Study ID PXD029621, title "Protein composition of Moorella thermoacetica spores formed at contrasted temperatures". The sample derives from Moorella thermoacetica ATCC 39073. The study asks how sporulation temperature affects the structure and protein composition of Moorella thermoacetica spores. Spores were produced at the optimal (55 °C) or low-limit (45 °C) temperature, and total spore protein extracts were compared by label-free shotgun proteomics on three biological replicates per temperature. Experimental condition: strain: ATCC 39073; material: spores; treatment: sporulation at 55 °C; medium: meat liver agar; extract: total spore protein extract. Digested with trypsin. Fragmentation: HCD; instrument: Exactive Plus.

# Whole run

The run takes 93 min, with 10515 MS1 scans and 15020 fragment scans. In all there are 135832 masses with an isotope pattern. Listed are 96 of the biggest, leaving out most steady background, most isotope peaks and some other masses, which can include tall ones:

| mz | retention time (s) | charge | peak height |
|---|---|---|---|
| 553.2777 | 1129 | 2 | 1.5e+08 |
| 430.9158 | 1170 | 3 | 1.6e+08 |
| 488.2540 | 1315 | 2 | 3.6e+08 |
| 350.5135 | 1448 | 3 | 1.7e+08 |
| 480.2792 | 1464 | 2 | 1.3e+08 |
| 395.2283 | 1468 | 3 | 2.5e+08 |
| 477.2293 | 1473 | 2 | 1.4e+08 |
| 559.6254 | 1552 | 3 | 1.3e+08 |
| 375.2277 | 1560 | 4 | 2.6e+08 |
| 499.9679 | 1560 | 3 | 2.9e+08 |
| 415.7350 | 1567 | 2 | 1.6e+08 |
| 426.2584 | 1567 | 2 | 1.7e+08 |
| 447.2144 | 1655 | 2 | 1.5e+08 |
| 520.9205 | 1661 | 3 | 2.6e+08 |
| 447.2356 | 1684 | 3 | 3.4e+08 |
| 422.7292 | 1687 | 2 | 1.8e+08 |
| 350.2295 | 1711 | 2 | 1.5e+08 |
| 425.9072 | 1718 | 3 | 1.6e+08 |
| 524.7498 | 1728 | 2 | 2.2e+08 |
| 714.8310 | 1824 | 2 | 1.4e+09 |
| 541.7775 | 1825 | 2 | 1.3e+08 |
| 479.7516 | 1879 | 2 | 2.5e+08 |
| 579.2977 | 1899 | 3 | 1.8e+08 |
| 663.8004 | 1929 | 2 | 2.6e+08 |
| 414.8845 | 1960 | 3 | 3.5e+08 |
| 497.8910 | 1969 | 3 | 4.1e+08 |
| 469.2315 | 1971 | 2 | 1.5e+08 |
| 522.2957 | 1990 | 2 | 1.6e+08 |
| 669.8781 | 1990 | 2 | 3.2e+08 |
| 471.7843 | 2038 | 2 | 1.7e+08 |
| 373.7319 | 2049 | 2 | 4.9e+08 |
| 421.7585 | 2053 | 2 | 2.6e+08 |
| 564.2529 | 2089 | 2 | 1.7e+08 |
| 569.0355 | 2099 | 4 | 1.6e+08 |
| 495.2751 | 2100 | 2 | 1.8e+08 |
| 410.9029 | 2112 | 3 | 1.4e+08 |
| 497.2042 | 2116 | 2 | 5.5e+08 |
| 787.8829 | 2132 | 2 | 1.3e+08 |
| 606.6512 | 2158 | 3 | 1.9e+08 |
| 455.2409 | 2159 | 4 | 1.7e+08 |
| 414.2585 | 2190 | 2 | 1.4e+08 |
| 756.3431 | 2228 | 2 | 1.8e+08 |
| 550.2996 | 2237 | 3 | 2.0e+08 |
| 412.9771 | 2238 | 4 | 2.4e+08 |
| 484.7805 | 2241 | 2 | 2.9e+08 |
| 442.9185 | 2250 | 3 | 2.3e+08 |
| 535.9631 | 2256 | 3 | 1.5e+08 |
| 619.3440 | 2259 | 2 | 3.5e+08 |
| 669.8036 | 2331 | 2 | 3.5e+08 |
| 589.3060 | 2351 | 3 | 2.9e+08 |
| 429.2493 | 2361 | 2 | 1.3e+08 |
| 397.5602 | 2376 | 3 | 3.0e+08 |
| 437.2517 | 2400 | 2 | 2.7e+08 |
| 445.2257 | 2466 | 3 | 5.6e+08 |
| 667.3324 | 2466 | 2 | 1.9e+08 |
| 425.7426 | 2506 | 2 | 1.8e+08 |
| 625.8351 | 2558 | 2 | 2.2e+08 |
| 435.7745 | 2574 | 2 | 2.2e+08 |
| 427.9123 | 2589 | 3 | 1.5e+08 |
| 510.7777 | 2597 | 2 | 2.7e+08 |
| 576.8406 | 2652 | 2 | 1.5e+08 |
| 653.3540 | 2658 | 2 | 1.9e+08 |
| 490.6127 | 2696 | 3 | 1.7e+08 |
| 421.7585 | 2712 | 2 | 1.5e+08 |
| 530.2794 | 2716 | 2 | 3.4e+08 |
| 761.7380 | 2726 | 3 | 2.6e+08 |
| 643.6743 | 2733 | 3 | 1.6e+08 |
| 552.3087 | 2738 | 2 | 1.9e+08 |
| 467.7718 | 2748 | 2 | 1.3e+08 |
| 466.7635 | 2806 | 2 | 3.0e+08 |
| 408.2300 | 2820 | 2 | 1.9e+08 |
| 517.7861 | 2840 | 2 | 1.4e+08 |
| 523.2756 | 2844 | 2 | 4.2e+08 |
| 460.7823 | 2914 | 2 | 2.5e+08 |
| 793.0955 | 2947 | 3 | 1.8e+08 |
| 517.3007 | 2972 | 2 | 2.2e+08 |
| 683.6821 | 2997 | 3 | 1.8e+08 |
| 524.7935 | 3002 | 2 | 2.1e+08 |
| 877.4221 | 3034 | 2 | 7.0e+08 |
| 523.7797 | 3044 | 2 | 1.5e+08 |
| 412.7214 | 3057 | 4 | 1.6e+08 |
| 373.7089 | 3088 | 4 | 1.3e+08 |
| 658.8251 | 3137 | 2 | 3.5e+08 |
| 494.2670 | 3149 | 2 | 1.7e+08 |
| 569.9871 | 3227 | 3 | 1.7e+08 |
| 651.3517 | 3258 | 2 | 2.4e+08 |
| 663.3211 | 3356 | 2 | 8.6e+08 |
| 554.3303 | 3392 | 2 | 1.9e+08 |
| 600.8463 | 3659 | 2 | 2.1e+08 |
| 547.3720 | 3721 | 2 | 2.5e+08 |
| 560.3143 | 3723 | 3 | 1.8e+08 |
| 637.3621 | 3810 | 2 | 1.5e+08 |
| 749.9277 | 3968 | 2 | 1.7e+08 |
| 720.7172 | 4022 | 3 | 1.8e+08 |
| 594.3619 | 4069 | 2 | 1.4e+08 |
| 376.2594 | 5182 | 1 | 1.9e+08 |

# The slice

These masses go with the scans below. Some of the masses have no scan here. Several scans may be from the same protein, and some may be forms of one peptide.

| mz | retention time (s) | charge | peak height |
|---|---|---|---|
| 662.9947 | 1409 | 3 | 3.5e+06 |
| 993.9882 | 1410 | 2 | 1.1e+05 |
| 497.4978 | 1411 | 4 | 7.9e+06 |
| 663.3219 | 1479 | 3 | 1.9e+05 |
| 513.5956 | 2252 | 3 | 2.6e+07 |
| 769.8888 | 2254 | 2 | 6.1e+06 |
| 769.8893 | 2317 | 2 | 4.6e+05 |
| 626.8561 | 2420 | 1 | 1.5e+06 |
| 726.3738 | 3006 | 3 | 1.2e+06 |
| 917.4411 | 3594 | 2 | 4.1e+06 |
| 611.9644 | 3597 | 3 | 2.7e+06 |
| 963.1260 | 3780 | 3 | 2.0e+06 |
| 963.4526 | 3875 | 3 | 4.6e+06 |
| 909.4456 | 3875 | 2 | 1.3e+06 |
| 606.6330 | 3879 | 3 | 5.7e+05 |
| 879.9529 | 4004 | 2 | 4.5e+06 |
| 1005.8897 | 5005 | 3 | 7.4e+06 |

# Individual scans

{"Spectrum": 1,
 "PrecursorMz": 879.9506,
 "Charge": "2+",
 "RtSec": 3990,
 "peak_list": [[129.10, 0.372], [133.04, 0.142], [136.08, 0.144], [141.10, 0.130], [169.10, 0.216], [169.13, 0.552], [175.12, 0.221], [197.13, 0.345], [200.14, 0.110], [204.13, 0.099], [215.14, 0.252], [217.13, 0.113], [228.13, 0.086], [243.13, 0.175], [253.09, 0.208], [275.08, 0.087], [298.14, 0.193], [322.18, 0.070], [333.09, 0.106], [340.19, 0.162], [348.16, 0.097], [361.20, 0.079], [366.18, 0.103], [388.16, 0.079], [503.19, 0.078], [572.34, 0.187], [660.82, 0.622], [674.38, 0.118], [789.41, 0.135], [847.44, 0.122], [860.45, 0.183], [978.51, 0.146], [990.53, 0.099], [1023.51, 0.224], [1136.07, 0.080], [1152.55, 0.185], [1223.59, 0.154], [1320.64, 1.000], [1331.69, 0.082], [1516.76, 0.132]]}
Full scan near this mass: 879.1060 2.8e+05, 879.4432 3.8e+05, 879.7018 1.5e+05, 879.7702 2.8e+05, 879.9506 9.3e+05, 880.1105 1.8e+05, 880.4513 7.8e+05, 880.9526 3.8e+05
Fragment ions:
mz,ion
136.08,imm Y
141.10,int. PA-CO
169.10,int. PA
169.13,int. PV-CO
175.12,y1
197.13,int. PV
215.14,a2
243.13,b2
298.14,int. PAE
322.18,b3-H2O
340.19,b3
660.82,y12(2+)
674.38,y6
789.41,y7
860.45,y8
1023.51,y9
1152.55,y10
1223.59,y11
1320.64,y12
1516.76,y14
Peptide candidates:
1. EIPVPAEYADEVASLR (prob. 0.99)

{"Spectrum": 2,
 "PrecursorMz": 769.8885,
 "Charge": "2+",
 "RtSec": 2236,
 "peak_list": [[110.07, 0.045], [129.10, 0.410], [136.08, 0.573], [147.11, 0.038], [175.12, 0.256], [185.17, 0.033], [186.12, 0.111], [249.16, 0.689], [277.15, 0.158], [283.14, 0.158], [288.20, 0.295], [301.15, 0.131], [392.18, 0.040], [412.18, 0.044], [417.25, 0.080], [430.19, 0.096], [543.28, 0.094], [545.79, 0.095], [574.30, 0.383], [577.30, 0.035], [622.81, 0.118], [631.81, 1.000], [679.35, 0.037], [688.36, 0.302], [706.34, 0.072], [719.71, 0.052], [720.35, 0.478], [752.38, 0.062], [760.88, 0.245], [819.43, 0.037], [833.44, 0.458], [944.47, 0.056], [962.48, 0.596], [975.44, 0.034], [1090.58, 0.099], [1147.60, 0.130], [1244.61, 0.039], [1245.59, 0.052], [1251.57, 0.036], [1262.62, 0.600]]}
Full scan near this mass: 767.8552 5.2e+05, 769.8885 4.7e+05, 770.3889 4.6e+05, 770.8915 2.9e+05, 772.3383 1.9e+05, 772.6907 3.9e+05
Fragment ions:
mz,ion
136.08,imm Y
175.12,y1
186.12,int. GK
249.16,a2
277.15,b2
288.20,y2
301.15,int. DGK
392.18,b3
417.25,y3
430.19,int. DGKE
545.79,y9(2+)
574.30,y10(2+)
577.30,b5
622.81,y11-H2O(2+)
631.81,y11(2+)
679.35,y12-H2O(2+)
688.36,y12(2+)
706.34,b6
720.35,y6
760.88,prec-H2O(2+)
819.43,b7
833.44,y7
944.47,y8-H2O
962.48,y8
1090.58,y9
1147.60,y10
1244.61,y11-H2O
1245.59,y11-NH3
1251.57,b11
1262.62,y11
Peptide candidates:
1. YLDGKELSSEEIR (prob. 0.99)

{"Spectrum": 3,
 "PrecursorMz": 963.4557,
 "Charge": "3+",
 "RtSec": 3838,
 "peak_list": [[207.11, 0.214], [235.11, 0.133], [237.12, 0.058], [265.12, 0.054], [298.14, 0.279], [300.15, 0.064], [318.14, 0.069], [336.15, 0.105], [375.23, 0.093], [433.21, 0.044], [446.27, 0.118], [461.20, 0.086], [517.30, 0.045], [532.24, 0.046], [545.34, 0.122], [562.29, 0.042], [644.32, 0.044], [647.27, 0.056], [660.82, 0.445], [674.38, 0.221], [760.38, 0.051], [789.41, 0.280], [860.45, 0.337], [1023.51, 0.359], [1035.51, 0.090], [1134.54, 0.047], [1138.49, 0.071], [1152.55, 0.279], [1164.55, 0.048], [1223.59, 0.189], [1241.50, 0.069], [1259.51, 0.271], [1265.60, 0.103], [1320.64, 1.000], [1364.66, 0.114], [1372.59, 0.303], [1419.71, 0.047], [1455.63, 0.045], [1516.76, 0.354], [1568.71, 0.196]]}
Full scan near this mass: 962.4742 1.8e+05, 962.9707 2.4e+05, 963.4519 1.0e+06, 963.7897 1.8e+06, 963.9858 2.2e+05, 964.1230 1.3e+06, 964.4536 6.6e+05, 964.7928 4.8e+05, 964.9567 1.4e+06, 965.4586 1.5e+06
Compared with scan 1, this peptide measures about 1129.46 Da heavier. Shared peaks include that scan's y7, y8, y9, y10, y11, y12, y12(2+) and y14. Moved by the same mass: scan 1's b2 to 1372.59 (b12 here).
Fragment ions:
mz,ion
207.11,a2
235.11,b2
237.12,int. YT-CO
265.12,int. YT
298.14,int. PAE
300.15,int. EVA
318.14,b3-H2O
336.15,b3
375.23,y3
446.27,y4
461.20,int. PAEY
532.24,int. PAEYA
545.34,y5
647.27,int. PAEYAD
660.82,y12(2+)
674.38,y6
789.41,y7
860.45,y8
1023.51,y9
1134.54,y10-H2O
1152.55,y10
1223.59,y11
1241.50,b11-H2O
1259.51,b11
1320.64,y12
1372.59,b12
1419.71,y13
1516.76,y14
1568.71,b14
Peptide candidates:
1. AYTYDN[Deamidated]GSEKEIPVPAEYADEVASLR (prob. 0.85)
2. another sequence or form (prob. 0.15)

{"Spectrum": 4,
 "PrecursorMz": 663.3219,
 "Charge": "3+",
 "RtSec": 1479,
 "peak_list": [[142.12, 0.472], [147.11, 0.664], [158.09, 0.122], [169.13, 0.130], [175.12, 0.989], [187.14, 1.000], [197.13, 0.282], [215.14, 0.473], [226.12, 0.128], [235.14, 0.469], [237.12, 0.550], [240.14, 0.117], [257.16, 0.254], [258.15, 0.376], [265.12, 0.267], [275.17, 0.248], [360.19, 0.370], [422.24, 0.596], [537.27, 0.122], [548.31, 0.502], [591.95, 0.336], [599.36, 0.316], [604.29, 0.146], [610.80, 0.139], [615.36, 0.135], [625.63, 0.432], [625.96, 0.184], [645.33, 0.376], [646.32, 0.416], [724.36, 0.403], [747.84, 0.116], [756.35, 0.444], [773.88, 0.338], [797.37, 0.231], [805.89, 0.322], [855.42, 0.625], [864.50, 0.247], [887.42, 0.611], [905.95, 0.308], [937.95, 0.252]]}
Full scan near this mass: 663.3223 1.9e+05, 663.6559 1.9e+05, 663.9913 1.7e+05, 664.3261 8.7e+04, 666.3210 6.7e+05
Fragment ions:
mz,ion
147.11,y1
187.14,a2
197.13,b2-H2O
215.14,b2
237.12,int. TY-CO
257.16,y2-H2O
258.15,y2-NH3
265.12,int. TY
275.17,y2
360.19,b3-H2O
422.24,y3
537.27,y4
591.95,y14(3+)
625.63,y15(3+)
724.36,y12-CH4SO(2+)
747.84,y12-NH3(2+)
756.35,y12(2+)
773.88,y13-CH4SO(2+)
797.37,y13-NH3(2+)
805.89,y13(2+)
855.42,y14-CH4SO(2+)
887.42,y14(2+)
937.95,y15(2+)
Peptide candidates:
1. ITYVNKM[Oxidation]DRENAN[Deamidated]FQK (prob. 0.80)
2. ITYVN[Deamidated]KM[Oxidation]DRENANFQK (prob. 0.10)
3. ITYVNKM[Oxidation]DREN[Deamidated]ANFQK (prob. 0.05)
The site of the modification is ambiguous.

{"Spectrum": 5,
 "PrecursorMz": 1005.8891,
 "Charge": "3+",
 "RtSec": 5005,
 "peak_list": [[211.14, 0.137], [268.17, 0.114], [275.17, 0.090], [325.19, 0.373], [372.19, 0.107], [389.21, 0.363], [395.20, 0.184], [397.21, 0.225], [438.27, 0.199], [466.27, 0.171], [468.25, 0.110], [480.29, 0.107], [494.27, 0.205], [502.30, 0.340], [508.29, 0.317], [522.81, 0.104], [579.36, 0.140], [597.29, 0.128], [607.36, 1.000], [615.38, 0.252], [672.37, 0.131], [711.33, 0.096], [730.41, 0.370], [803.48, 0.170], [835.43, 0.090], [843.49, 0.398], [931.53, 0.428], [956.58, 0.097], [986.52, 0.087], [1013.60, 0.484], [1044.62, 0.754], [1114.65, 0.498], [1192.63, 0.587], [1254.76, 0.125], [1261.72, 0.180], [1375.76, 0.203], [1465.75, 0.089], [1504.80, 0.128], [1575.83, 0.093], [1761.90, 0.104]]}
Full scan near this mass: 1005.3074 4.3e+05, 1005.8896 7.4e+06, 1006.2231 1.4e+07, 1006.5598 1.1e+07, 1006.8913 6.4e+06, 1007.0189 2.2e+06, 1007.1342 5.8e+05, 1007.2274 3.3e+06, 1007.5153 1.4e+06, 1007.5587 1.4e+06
Fragment ions:
mz,ion
211.14,int. LP
268.17,int. PIG
275.17,y2
325.19,int. PVQ
372.19,y3-NH3
389.21,y3
395.20,b4
397.21,int. PIGE
438.27,int. PVQL
466.27,b9(2+)
468.25,int. PIGEA
480.29,a5
502.30,y4
508.29,b5
522.81,b10(2+)
579.36,a6
597.29,int. PIGEAE
607.36,b6
615.38,y5
730.41,y6
803.48,b8
843.49,y7
931.53,b9
956.58,y8
986.52,y18(2+)
1013.60,y9
1044.62,b10
1114.65,y10
1192.63,b23-NH3(2+)
1254.76,b12
1261.72,y11
1375.76,y12
1504.80,y13
1575.83,y14
1761.90,y16
Peptide candidates:
1. LSGHIVPVQLPIGEAENFTGIIDILNQK (prob. 0.99)

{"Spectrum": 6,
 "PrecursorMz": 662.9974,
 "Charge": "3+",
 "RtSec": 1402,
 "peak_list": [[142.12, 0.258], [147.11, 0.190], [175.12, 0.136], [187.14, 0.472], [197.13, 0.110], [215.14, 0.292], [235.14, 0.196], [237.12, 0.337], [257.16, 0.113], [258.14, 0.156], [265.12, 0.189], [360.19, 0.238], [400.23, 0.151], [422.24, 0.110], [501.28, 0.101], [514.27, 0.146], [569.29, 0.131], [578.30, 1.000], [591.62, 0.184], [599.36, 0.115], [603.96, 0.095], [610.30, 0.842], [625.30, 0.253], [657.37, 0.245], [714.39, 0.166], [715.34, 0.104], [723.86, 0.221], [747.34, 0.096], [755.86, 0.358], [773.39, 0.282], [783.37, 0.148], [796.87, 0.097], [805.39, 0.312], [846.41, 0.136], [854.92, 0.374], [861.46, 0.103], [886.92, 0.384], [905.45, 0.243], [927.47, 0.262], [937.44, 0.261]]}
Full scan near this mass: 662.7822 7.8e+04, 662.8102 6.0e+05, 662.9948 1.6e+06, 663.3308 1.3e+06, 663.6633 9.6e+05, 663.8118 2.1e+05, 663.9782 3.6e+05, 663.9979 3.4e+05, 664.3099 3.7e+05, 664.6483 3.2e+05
Fragment ions:
mz,ion
147.11,y1
187.14,a2
197.13,b2-H2O
215.14,b2
257.16,y2-H2O
258.14,y2-NH3
360.19,b3-H2O
422.24,y3
569.29,b9(2+)
591.62,y14(3+)
625.30,b10-NH3(2+)
723.86,y12-CH4SO(2+)
747.34,y12-NH3(2+)
755.86,y12(2+)
773.39,y13-CH4SO(2+)
783.37,b13(2+)
796.87,y13-NH3(2+)
805.39,y13(2+)
854.92,y14-CH4SO(2+)
886.92,y14(2+)
905.45,y15-CH4SO(2+)
937.44,y15(2+)
Peptide candidates:
1. ITYVNKM[Oxidation]DRENANFQK (prob. 0.90)

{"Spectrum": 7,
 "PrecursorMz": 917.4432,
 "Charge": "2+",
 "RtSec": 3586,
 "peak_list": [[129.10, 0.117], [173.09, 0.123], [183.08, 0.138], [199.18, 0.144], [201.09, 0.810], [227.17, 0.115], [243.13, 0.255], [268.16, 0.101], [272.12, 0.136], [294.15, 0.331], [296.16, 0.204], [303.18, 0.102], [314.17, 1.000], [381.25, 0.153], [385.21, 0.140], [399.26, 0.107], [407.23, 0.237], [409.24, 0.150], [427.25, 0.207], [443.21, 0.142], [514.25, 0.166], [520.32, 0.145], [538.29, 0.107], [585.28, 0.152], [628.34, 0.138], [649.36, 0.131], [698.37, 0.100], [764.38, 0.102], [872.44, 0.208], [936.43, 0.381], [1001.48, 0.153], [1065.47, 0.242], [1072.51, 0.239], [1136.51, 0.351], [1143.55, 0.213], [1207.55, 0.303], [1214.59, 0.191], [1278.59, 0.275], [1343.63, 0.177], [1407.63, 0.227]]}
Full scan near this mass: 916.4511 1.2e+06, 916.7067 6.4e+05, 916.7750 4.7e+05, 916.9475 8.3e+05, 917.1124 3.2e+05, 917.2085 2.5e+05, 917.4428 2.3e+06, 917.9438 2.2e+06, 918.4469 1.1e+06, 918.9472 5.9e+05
Fragment ions:
mz,ion
129.10,y1-H2O
173.09,a2
183.08,b2-H2O
199.18,int. LI-CO
201.09,b2
227.17,int. LI
243.13,int. IE
272.12,int. EAA
294.15,y2
296.16,b3-H2O
314.17,b3
385.21,int. IEAA
399.26,a4
407.23,y3
409.24,b4-H2O
427.25,b4
520.32,y4
538.29,b5-H2O
649.36,y5
698.37,b7
764.38,y6
872.44,y8-CH4SO
936.43,y8
1001.48,y9-CH4SO
1065.47,y9
1072.51,y10-CH4SO
1136.51,y10
1143.55,y11-CH4SO
1207.55,y11
1214.59,y12-CH4SO
1278.59,y12
1343.63,y13-CH4SO
1407.63,y13
Peptide candidates:
1. EALIEAAAEGDDELLM[Oxidation]K (prob. 0.99)

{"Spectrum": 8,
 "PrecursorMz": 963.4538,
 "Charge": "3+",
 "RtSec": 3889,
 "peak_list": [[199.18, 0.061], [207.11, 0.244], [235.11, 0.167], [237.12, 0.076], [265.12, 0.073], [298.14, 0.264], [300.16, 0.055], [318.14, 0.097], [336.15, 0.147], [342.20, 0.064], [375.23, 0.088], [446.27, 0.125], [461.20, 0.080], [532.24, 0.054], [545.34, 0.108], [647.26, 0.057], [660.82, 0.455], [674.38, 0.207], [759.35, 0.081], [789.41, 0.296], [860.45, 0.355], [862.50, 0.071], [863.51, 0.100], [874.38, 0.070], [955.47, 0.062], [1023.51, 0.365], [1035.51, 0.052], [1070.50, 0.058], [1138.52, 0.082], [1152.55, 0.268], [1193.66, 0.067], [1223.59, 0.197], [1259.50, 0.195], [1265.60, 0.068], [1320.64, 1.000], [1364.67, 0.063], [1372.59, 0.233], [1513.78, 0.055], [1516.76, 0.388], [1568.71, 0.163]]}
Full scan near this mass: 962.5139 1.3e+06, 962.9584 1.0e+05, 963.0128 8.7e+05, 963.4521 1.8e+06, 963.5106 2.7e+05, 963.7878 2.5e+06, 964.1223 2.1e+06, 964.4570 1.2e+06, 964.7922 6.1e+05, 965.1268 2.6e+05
The same precursor as scan 3. Shared peaks include that scan's y7, y8, y9, y10, y11, y12, y12(2+) and y14.
Fragment ions:
mz,ion
207.11,a2
235.11,b2
237.12,int. YT-CO
265.12,int. YT
298.14,int. PAE
300.16,int. EVA
318.14,b3-H2O
336.15,b3
375.23,y3
446.27,y4
461.20,int. PAEY
532.24,int. PAEYA
545.34,y5
647.26,int. PAEYAD
660.82,y12(2+)
674.38,y6
789.41,y7
860.45,y8
1023.51,y9
1152.55,y10
1223.59,y11
1259.50,b11
1320.64,y12
1372.59,b12
1516.76,y14
1568.71,b14
Peptide candidates:
1. AYTYDN[Deamidated]GSEKEIPVPAEYADEVASLR (prob. 0.85)
2. another sequence or form (prob. 0.15)

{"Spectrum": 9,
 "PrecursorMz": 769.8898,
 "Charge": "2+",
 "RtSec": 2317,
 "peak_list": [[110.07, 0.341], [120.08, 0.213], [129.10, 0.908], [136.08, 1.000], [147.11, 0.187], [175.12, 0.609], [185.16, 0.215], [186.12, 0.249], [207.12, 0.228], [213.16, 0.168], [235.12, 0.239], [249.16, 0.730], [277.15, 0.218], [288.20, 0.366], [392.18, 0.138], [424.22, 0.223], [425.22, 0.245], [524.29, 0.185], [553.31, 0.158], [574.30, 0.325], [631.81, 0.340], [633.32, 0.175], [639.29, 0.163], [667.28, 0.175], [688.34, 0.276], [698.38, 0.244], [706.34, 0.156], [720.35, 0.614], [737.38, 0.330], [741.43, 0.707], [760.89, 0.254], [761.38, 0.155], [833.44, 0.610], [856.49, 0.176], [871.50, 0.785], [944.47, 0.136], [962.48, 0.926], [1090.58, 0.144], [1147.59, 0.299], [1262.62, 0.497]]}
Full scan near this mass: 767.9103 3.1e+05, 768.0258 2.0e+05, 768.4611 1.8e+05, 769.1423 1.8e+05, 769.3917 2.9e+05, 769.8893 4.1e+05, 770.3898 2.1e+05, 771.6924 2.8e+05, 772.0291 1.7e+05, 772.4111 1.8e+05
The same precursor as scan 2. Shared peaks include scan 2's y6, y7, y8, y9, y10, y10(2+), y11 and y11(2+).
Fragment ions:
mz,ion
136.08,imm Y
175.12,y1
186.12,int. GK
249.16,a2
277.15,b2
288.20,y2
392.18,b3
574.30,y10(2+)
631.81,y11(2+)
633.32,y5
706.34,b6
720.35,y6
760.89,prec-H2O(2+)
761.38,prec-NH3(2+)
833.44,y7
944.47,y8-H2O
962.48,y8
1090.58,y9
1147.59,y10
1262.62,y11
Peptide candidates:
1. YLDGKELSSEEIR (prob. 0.99)

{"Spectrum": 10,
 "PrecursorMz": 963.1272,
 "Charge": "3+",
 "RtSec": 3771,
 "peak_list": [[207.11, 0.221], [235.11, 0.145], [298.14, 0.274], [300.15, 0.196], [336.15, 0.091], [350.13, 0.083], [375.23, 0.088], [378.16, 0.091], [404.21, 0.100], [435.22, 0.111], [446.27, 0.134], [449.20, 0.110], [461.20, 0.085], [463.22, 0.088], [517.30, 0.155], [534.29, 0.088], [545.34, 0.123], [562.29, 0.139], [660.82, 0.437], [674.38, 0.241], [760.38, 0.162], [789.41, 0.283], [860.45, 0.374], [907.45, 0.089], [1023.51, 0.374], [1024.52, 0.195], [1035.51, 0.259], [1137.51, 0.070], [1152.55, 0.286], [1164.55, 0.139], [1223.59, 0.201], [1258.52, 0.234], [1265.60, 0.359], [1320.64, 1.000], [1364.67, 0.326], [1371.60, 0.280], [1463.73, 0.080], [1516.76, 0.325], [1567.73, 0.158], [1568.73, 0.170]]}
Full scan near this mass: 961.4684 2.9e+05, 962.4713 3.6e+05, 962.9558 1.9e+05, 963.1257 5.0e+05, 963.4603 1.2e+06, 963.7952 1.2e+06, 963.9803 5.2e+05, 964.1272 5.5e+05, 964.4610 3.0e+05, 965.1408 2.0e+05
Against scan 8, this peptide measures about 0.98 Da lighter. Shared peaks include scan 8's y7, y8, y9, y10, y11, y12, y12(2+) and y14. Shifted by that mass: that scan's b11 to 1258.52, b12 to 1371.60, b14 to 1567.73.
Fragment ions:
mz,ion
207.11,a2
235.11,b2
298.14,int. PAE
300.15,int. EVA
336.15,b3
350.13,int. YAD
375.23,y3
446.27,y4
461.20,int. PAEY
545.34,y5
660.82,y12(2+)
674.38,y6
789.41,y7
860.45,y8
1023.51,y9
1152.55,y10
1223.59,y11
1258.52,b11
1320.64,y12
1371.60,b12
1516.76,y14
1567.73,b14
1568.73,b14 iso1
Peptide candidates:
1. AYTYDNGSEKEIPVPAEYADEVASLR (prob. 0.99)

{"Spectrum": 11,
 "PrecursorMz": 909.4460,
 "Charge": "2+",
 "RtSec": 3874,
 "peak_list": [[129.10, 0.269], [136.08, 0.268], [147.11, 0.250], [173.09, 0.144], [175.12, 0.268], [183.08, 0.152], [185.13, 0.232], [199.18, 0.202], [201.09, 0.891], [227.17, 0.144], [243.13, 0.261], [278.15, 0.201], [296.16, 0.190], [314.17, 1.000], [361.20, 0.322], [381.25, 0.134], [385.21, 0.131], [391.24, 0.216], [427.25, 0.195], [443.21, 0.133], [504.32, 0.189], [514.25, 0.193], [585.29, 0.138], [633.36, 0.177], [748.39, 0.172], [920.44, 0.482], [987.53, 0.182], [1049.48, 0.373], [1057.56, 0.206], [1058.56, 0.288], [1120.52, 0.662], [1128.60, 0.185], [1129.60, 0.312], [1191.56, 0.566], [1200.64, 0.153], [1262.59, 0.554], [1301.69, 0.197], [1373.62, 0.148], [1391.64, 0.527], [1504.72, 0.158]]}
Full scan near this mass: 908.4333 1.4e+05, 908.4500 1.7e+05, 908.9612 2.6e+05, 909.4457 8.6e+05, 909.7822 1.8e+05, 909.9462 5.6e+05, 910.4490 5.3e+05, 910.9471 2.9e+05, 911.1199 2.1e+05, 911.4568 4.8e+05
Compared with scan 7, the neutral mass is about 15.99 Da lighter. Shared peaks include scan 7's b2, b3 and b4. Shifted by that mass: that scan's y2 to 278.15, y3 to 391.24, y4 to 504.32, y5 to 633.36, y6 to 748.39.
Fragment ions:
mz,ion
129.10,y1-H2O
147.11,y1
173.09,a2
183.08,b2-H2O
185.13,int. AL
199.18,int. LI-CO
201.09,b2
227.17,int. LI
243.13,int. IE
278.15,y2
296.16,b3-H2O
314.17,b3
385.21,int. IEAA
391.24,y3
427.25,b4
504.32,y4
633.36,y5
748.39,y6
920.44,y8
1049.48,y9
1120.52,y10
1191.56,y11
1262.59,y12
1373.62,y13-H2O
1391.64,y13
1504.72,y14
Peptide candidates:
1. EALIEAAAEGDDELLMK (prob. 0.99)

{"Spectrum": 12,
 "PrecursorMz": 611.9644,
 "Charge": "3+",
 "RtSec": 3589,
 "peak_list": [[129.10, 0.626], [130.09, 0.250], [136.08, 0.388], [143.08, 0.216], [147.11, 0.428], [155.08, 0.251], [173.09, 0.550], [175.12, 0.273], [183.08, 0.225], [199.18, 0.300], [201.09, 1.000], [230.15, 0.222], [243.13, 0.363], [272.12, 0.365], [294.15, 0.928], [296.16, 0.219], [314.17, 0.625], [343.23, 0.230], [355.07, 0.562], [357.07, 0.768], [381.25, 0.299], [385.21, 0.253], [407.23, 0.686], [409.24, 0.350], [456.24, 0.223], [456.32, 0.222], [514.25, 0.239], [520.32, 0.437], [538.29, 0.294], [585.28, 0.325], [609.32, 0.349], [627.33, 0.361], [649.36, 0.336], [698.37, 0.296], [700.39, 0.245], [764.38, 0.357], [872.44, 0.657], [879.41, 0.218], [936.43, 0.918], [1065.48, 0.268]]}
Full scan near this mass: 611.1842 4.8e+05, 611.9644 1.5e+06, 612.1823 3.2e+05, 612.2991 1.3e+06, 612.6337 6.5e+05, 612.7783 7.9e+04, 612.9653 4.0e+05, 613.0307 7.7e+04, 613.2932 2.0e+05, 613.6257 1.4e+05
The same neutral mass as scan 7, in a different charge state and at about the same time. Recurring here: that scan's b7, y2, y3, y4, y5, y6, y8 and y9.
Fragment ions:
mz,ion
129.10,y1-H2O
130.09,y1-NH3
143.08,int. AA
147.11,y1
173.09,a2
183.08,b2-H2O
201.09,b2
230.15,y2-CH4SO
243.13,int. IE
272.12,int. EAA
294.15,y2
296.16,b3-H2O
314.17,b3
343.23,y3-CH4SO
385.21,int. IEAA
407.23,y3
409.24,b4-H2O
456.32,y4-CH4SO
520.32,y4
538.29,b5-H2O
609.32,b6-H2O
627.33,b6
649.36,y5
698.37,b7
700.39,y6-CH4SO
764.38,y6
872.44,y8-CH4SO
879.41,y7
936.43,y8
1065.48,y9
Peptide candidates:
1. EALIEAAAEGDDELLM[Oxidation]K (prob. 0.99)

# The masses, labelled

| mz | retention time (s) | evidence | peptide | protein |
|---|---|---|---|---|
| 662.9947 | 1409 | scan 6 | ITYVNKM[Oxidation]DRENANFQK | Elongation factor G (Q2RJD3) |
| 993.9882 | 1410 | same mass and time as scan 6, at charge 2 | ITYVNKM[Oxidation]DRENANFQK | Elongation factor G (Q2RJD3) |
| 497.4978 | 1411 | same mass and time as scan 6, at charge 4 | ITYVNKM[Oxidation]DRENANFQK | Elongation factor G (Q2RJD3) |
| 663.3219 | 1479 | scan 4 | ITYVNKM[Oxidation]DRENAN[Deamidated]FQK (site uncertain) | Elongation factor G (Q2RJD3) |
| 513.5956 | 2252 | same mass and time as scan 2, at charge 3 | YLDGKELSSEEIR | Elongation factor G (Q2RJD3) |
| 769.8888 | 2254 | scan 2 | YLDGKELSSEEIR | Elongation factor G (Q2RJD3) |
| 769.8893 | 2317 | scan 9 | YLDGKELSSEEIR | Elongation factor G (Q2RJD3) |
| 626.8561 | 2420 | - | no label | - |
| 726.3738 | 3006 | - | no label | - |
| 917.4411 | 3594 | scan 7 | EALIEAAAEGDDELLM[Oxidation]K | Elongation factor G (Q2RJD3) |
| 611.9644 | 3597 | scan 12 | EALIEAAAEGDDELLM[Oxidation]K | Elongation factor G (Q2RJD3) |
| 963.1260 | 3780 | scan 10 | AYTYDNGSEKEIPVPAEYADEVASLR | Elongation factor G (Q2RJD3) |
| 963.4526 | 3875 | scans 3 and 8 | AYTYDN[Deamidated]GSEKEIPVPAEYADEVASLR | Elongation factor G (Q2RJD3) |
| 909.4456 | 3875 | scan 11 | EALIEAAAEGDDELLMK | Elongation factor G (Q2RJD3) |
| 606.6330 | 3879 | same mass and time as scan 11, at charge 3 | EALIEAAAEGDDELLMK | Elongation factor G (Q2RJD3) |
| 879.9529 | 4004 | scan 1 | EIPVPAEYADEVASLR | Elongation factor G (Q2RJD3) |
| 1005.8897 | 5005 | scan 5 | LSGHIVPVQLPIGEAENFTGIIDILNQK | Elongation factor G (Q2RJD3) |

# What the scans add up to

- Scans 1, 2, 3, 4, 5, 6, 7, 8, 9, 10, 11 and 12: 6 peptides of Elongation factor G (Moth_1142, Q2RJD3). These scans cover residues 130-145 and 154-237 of its 680 residues.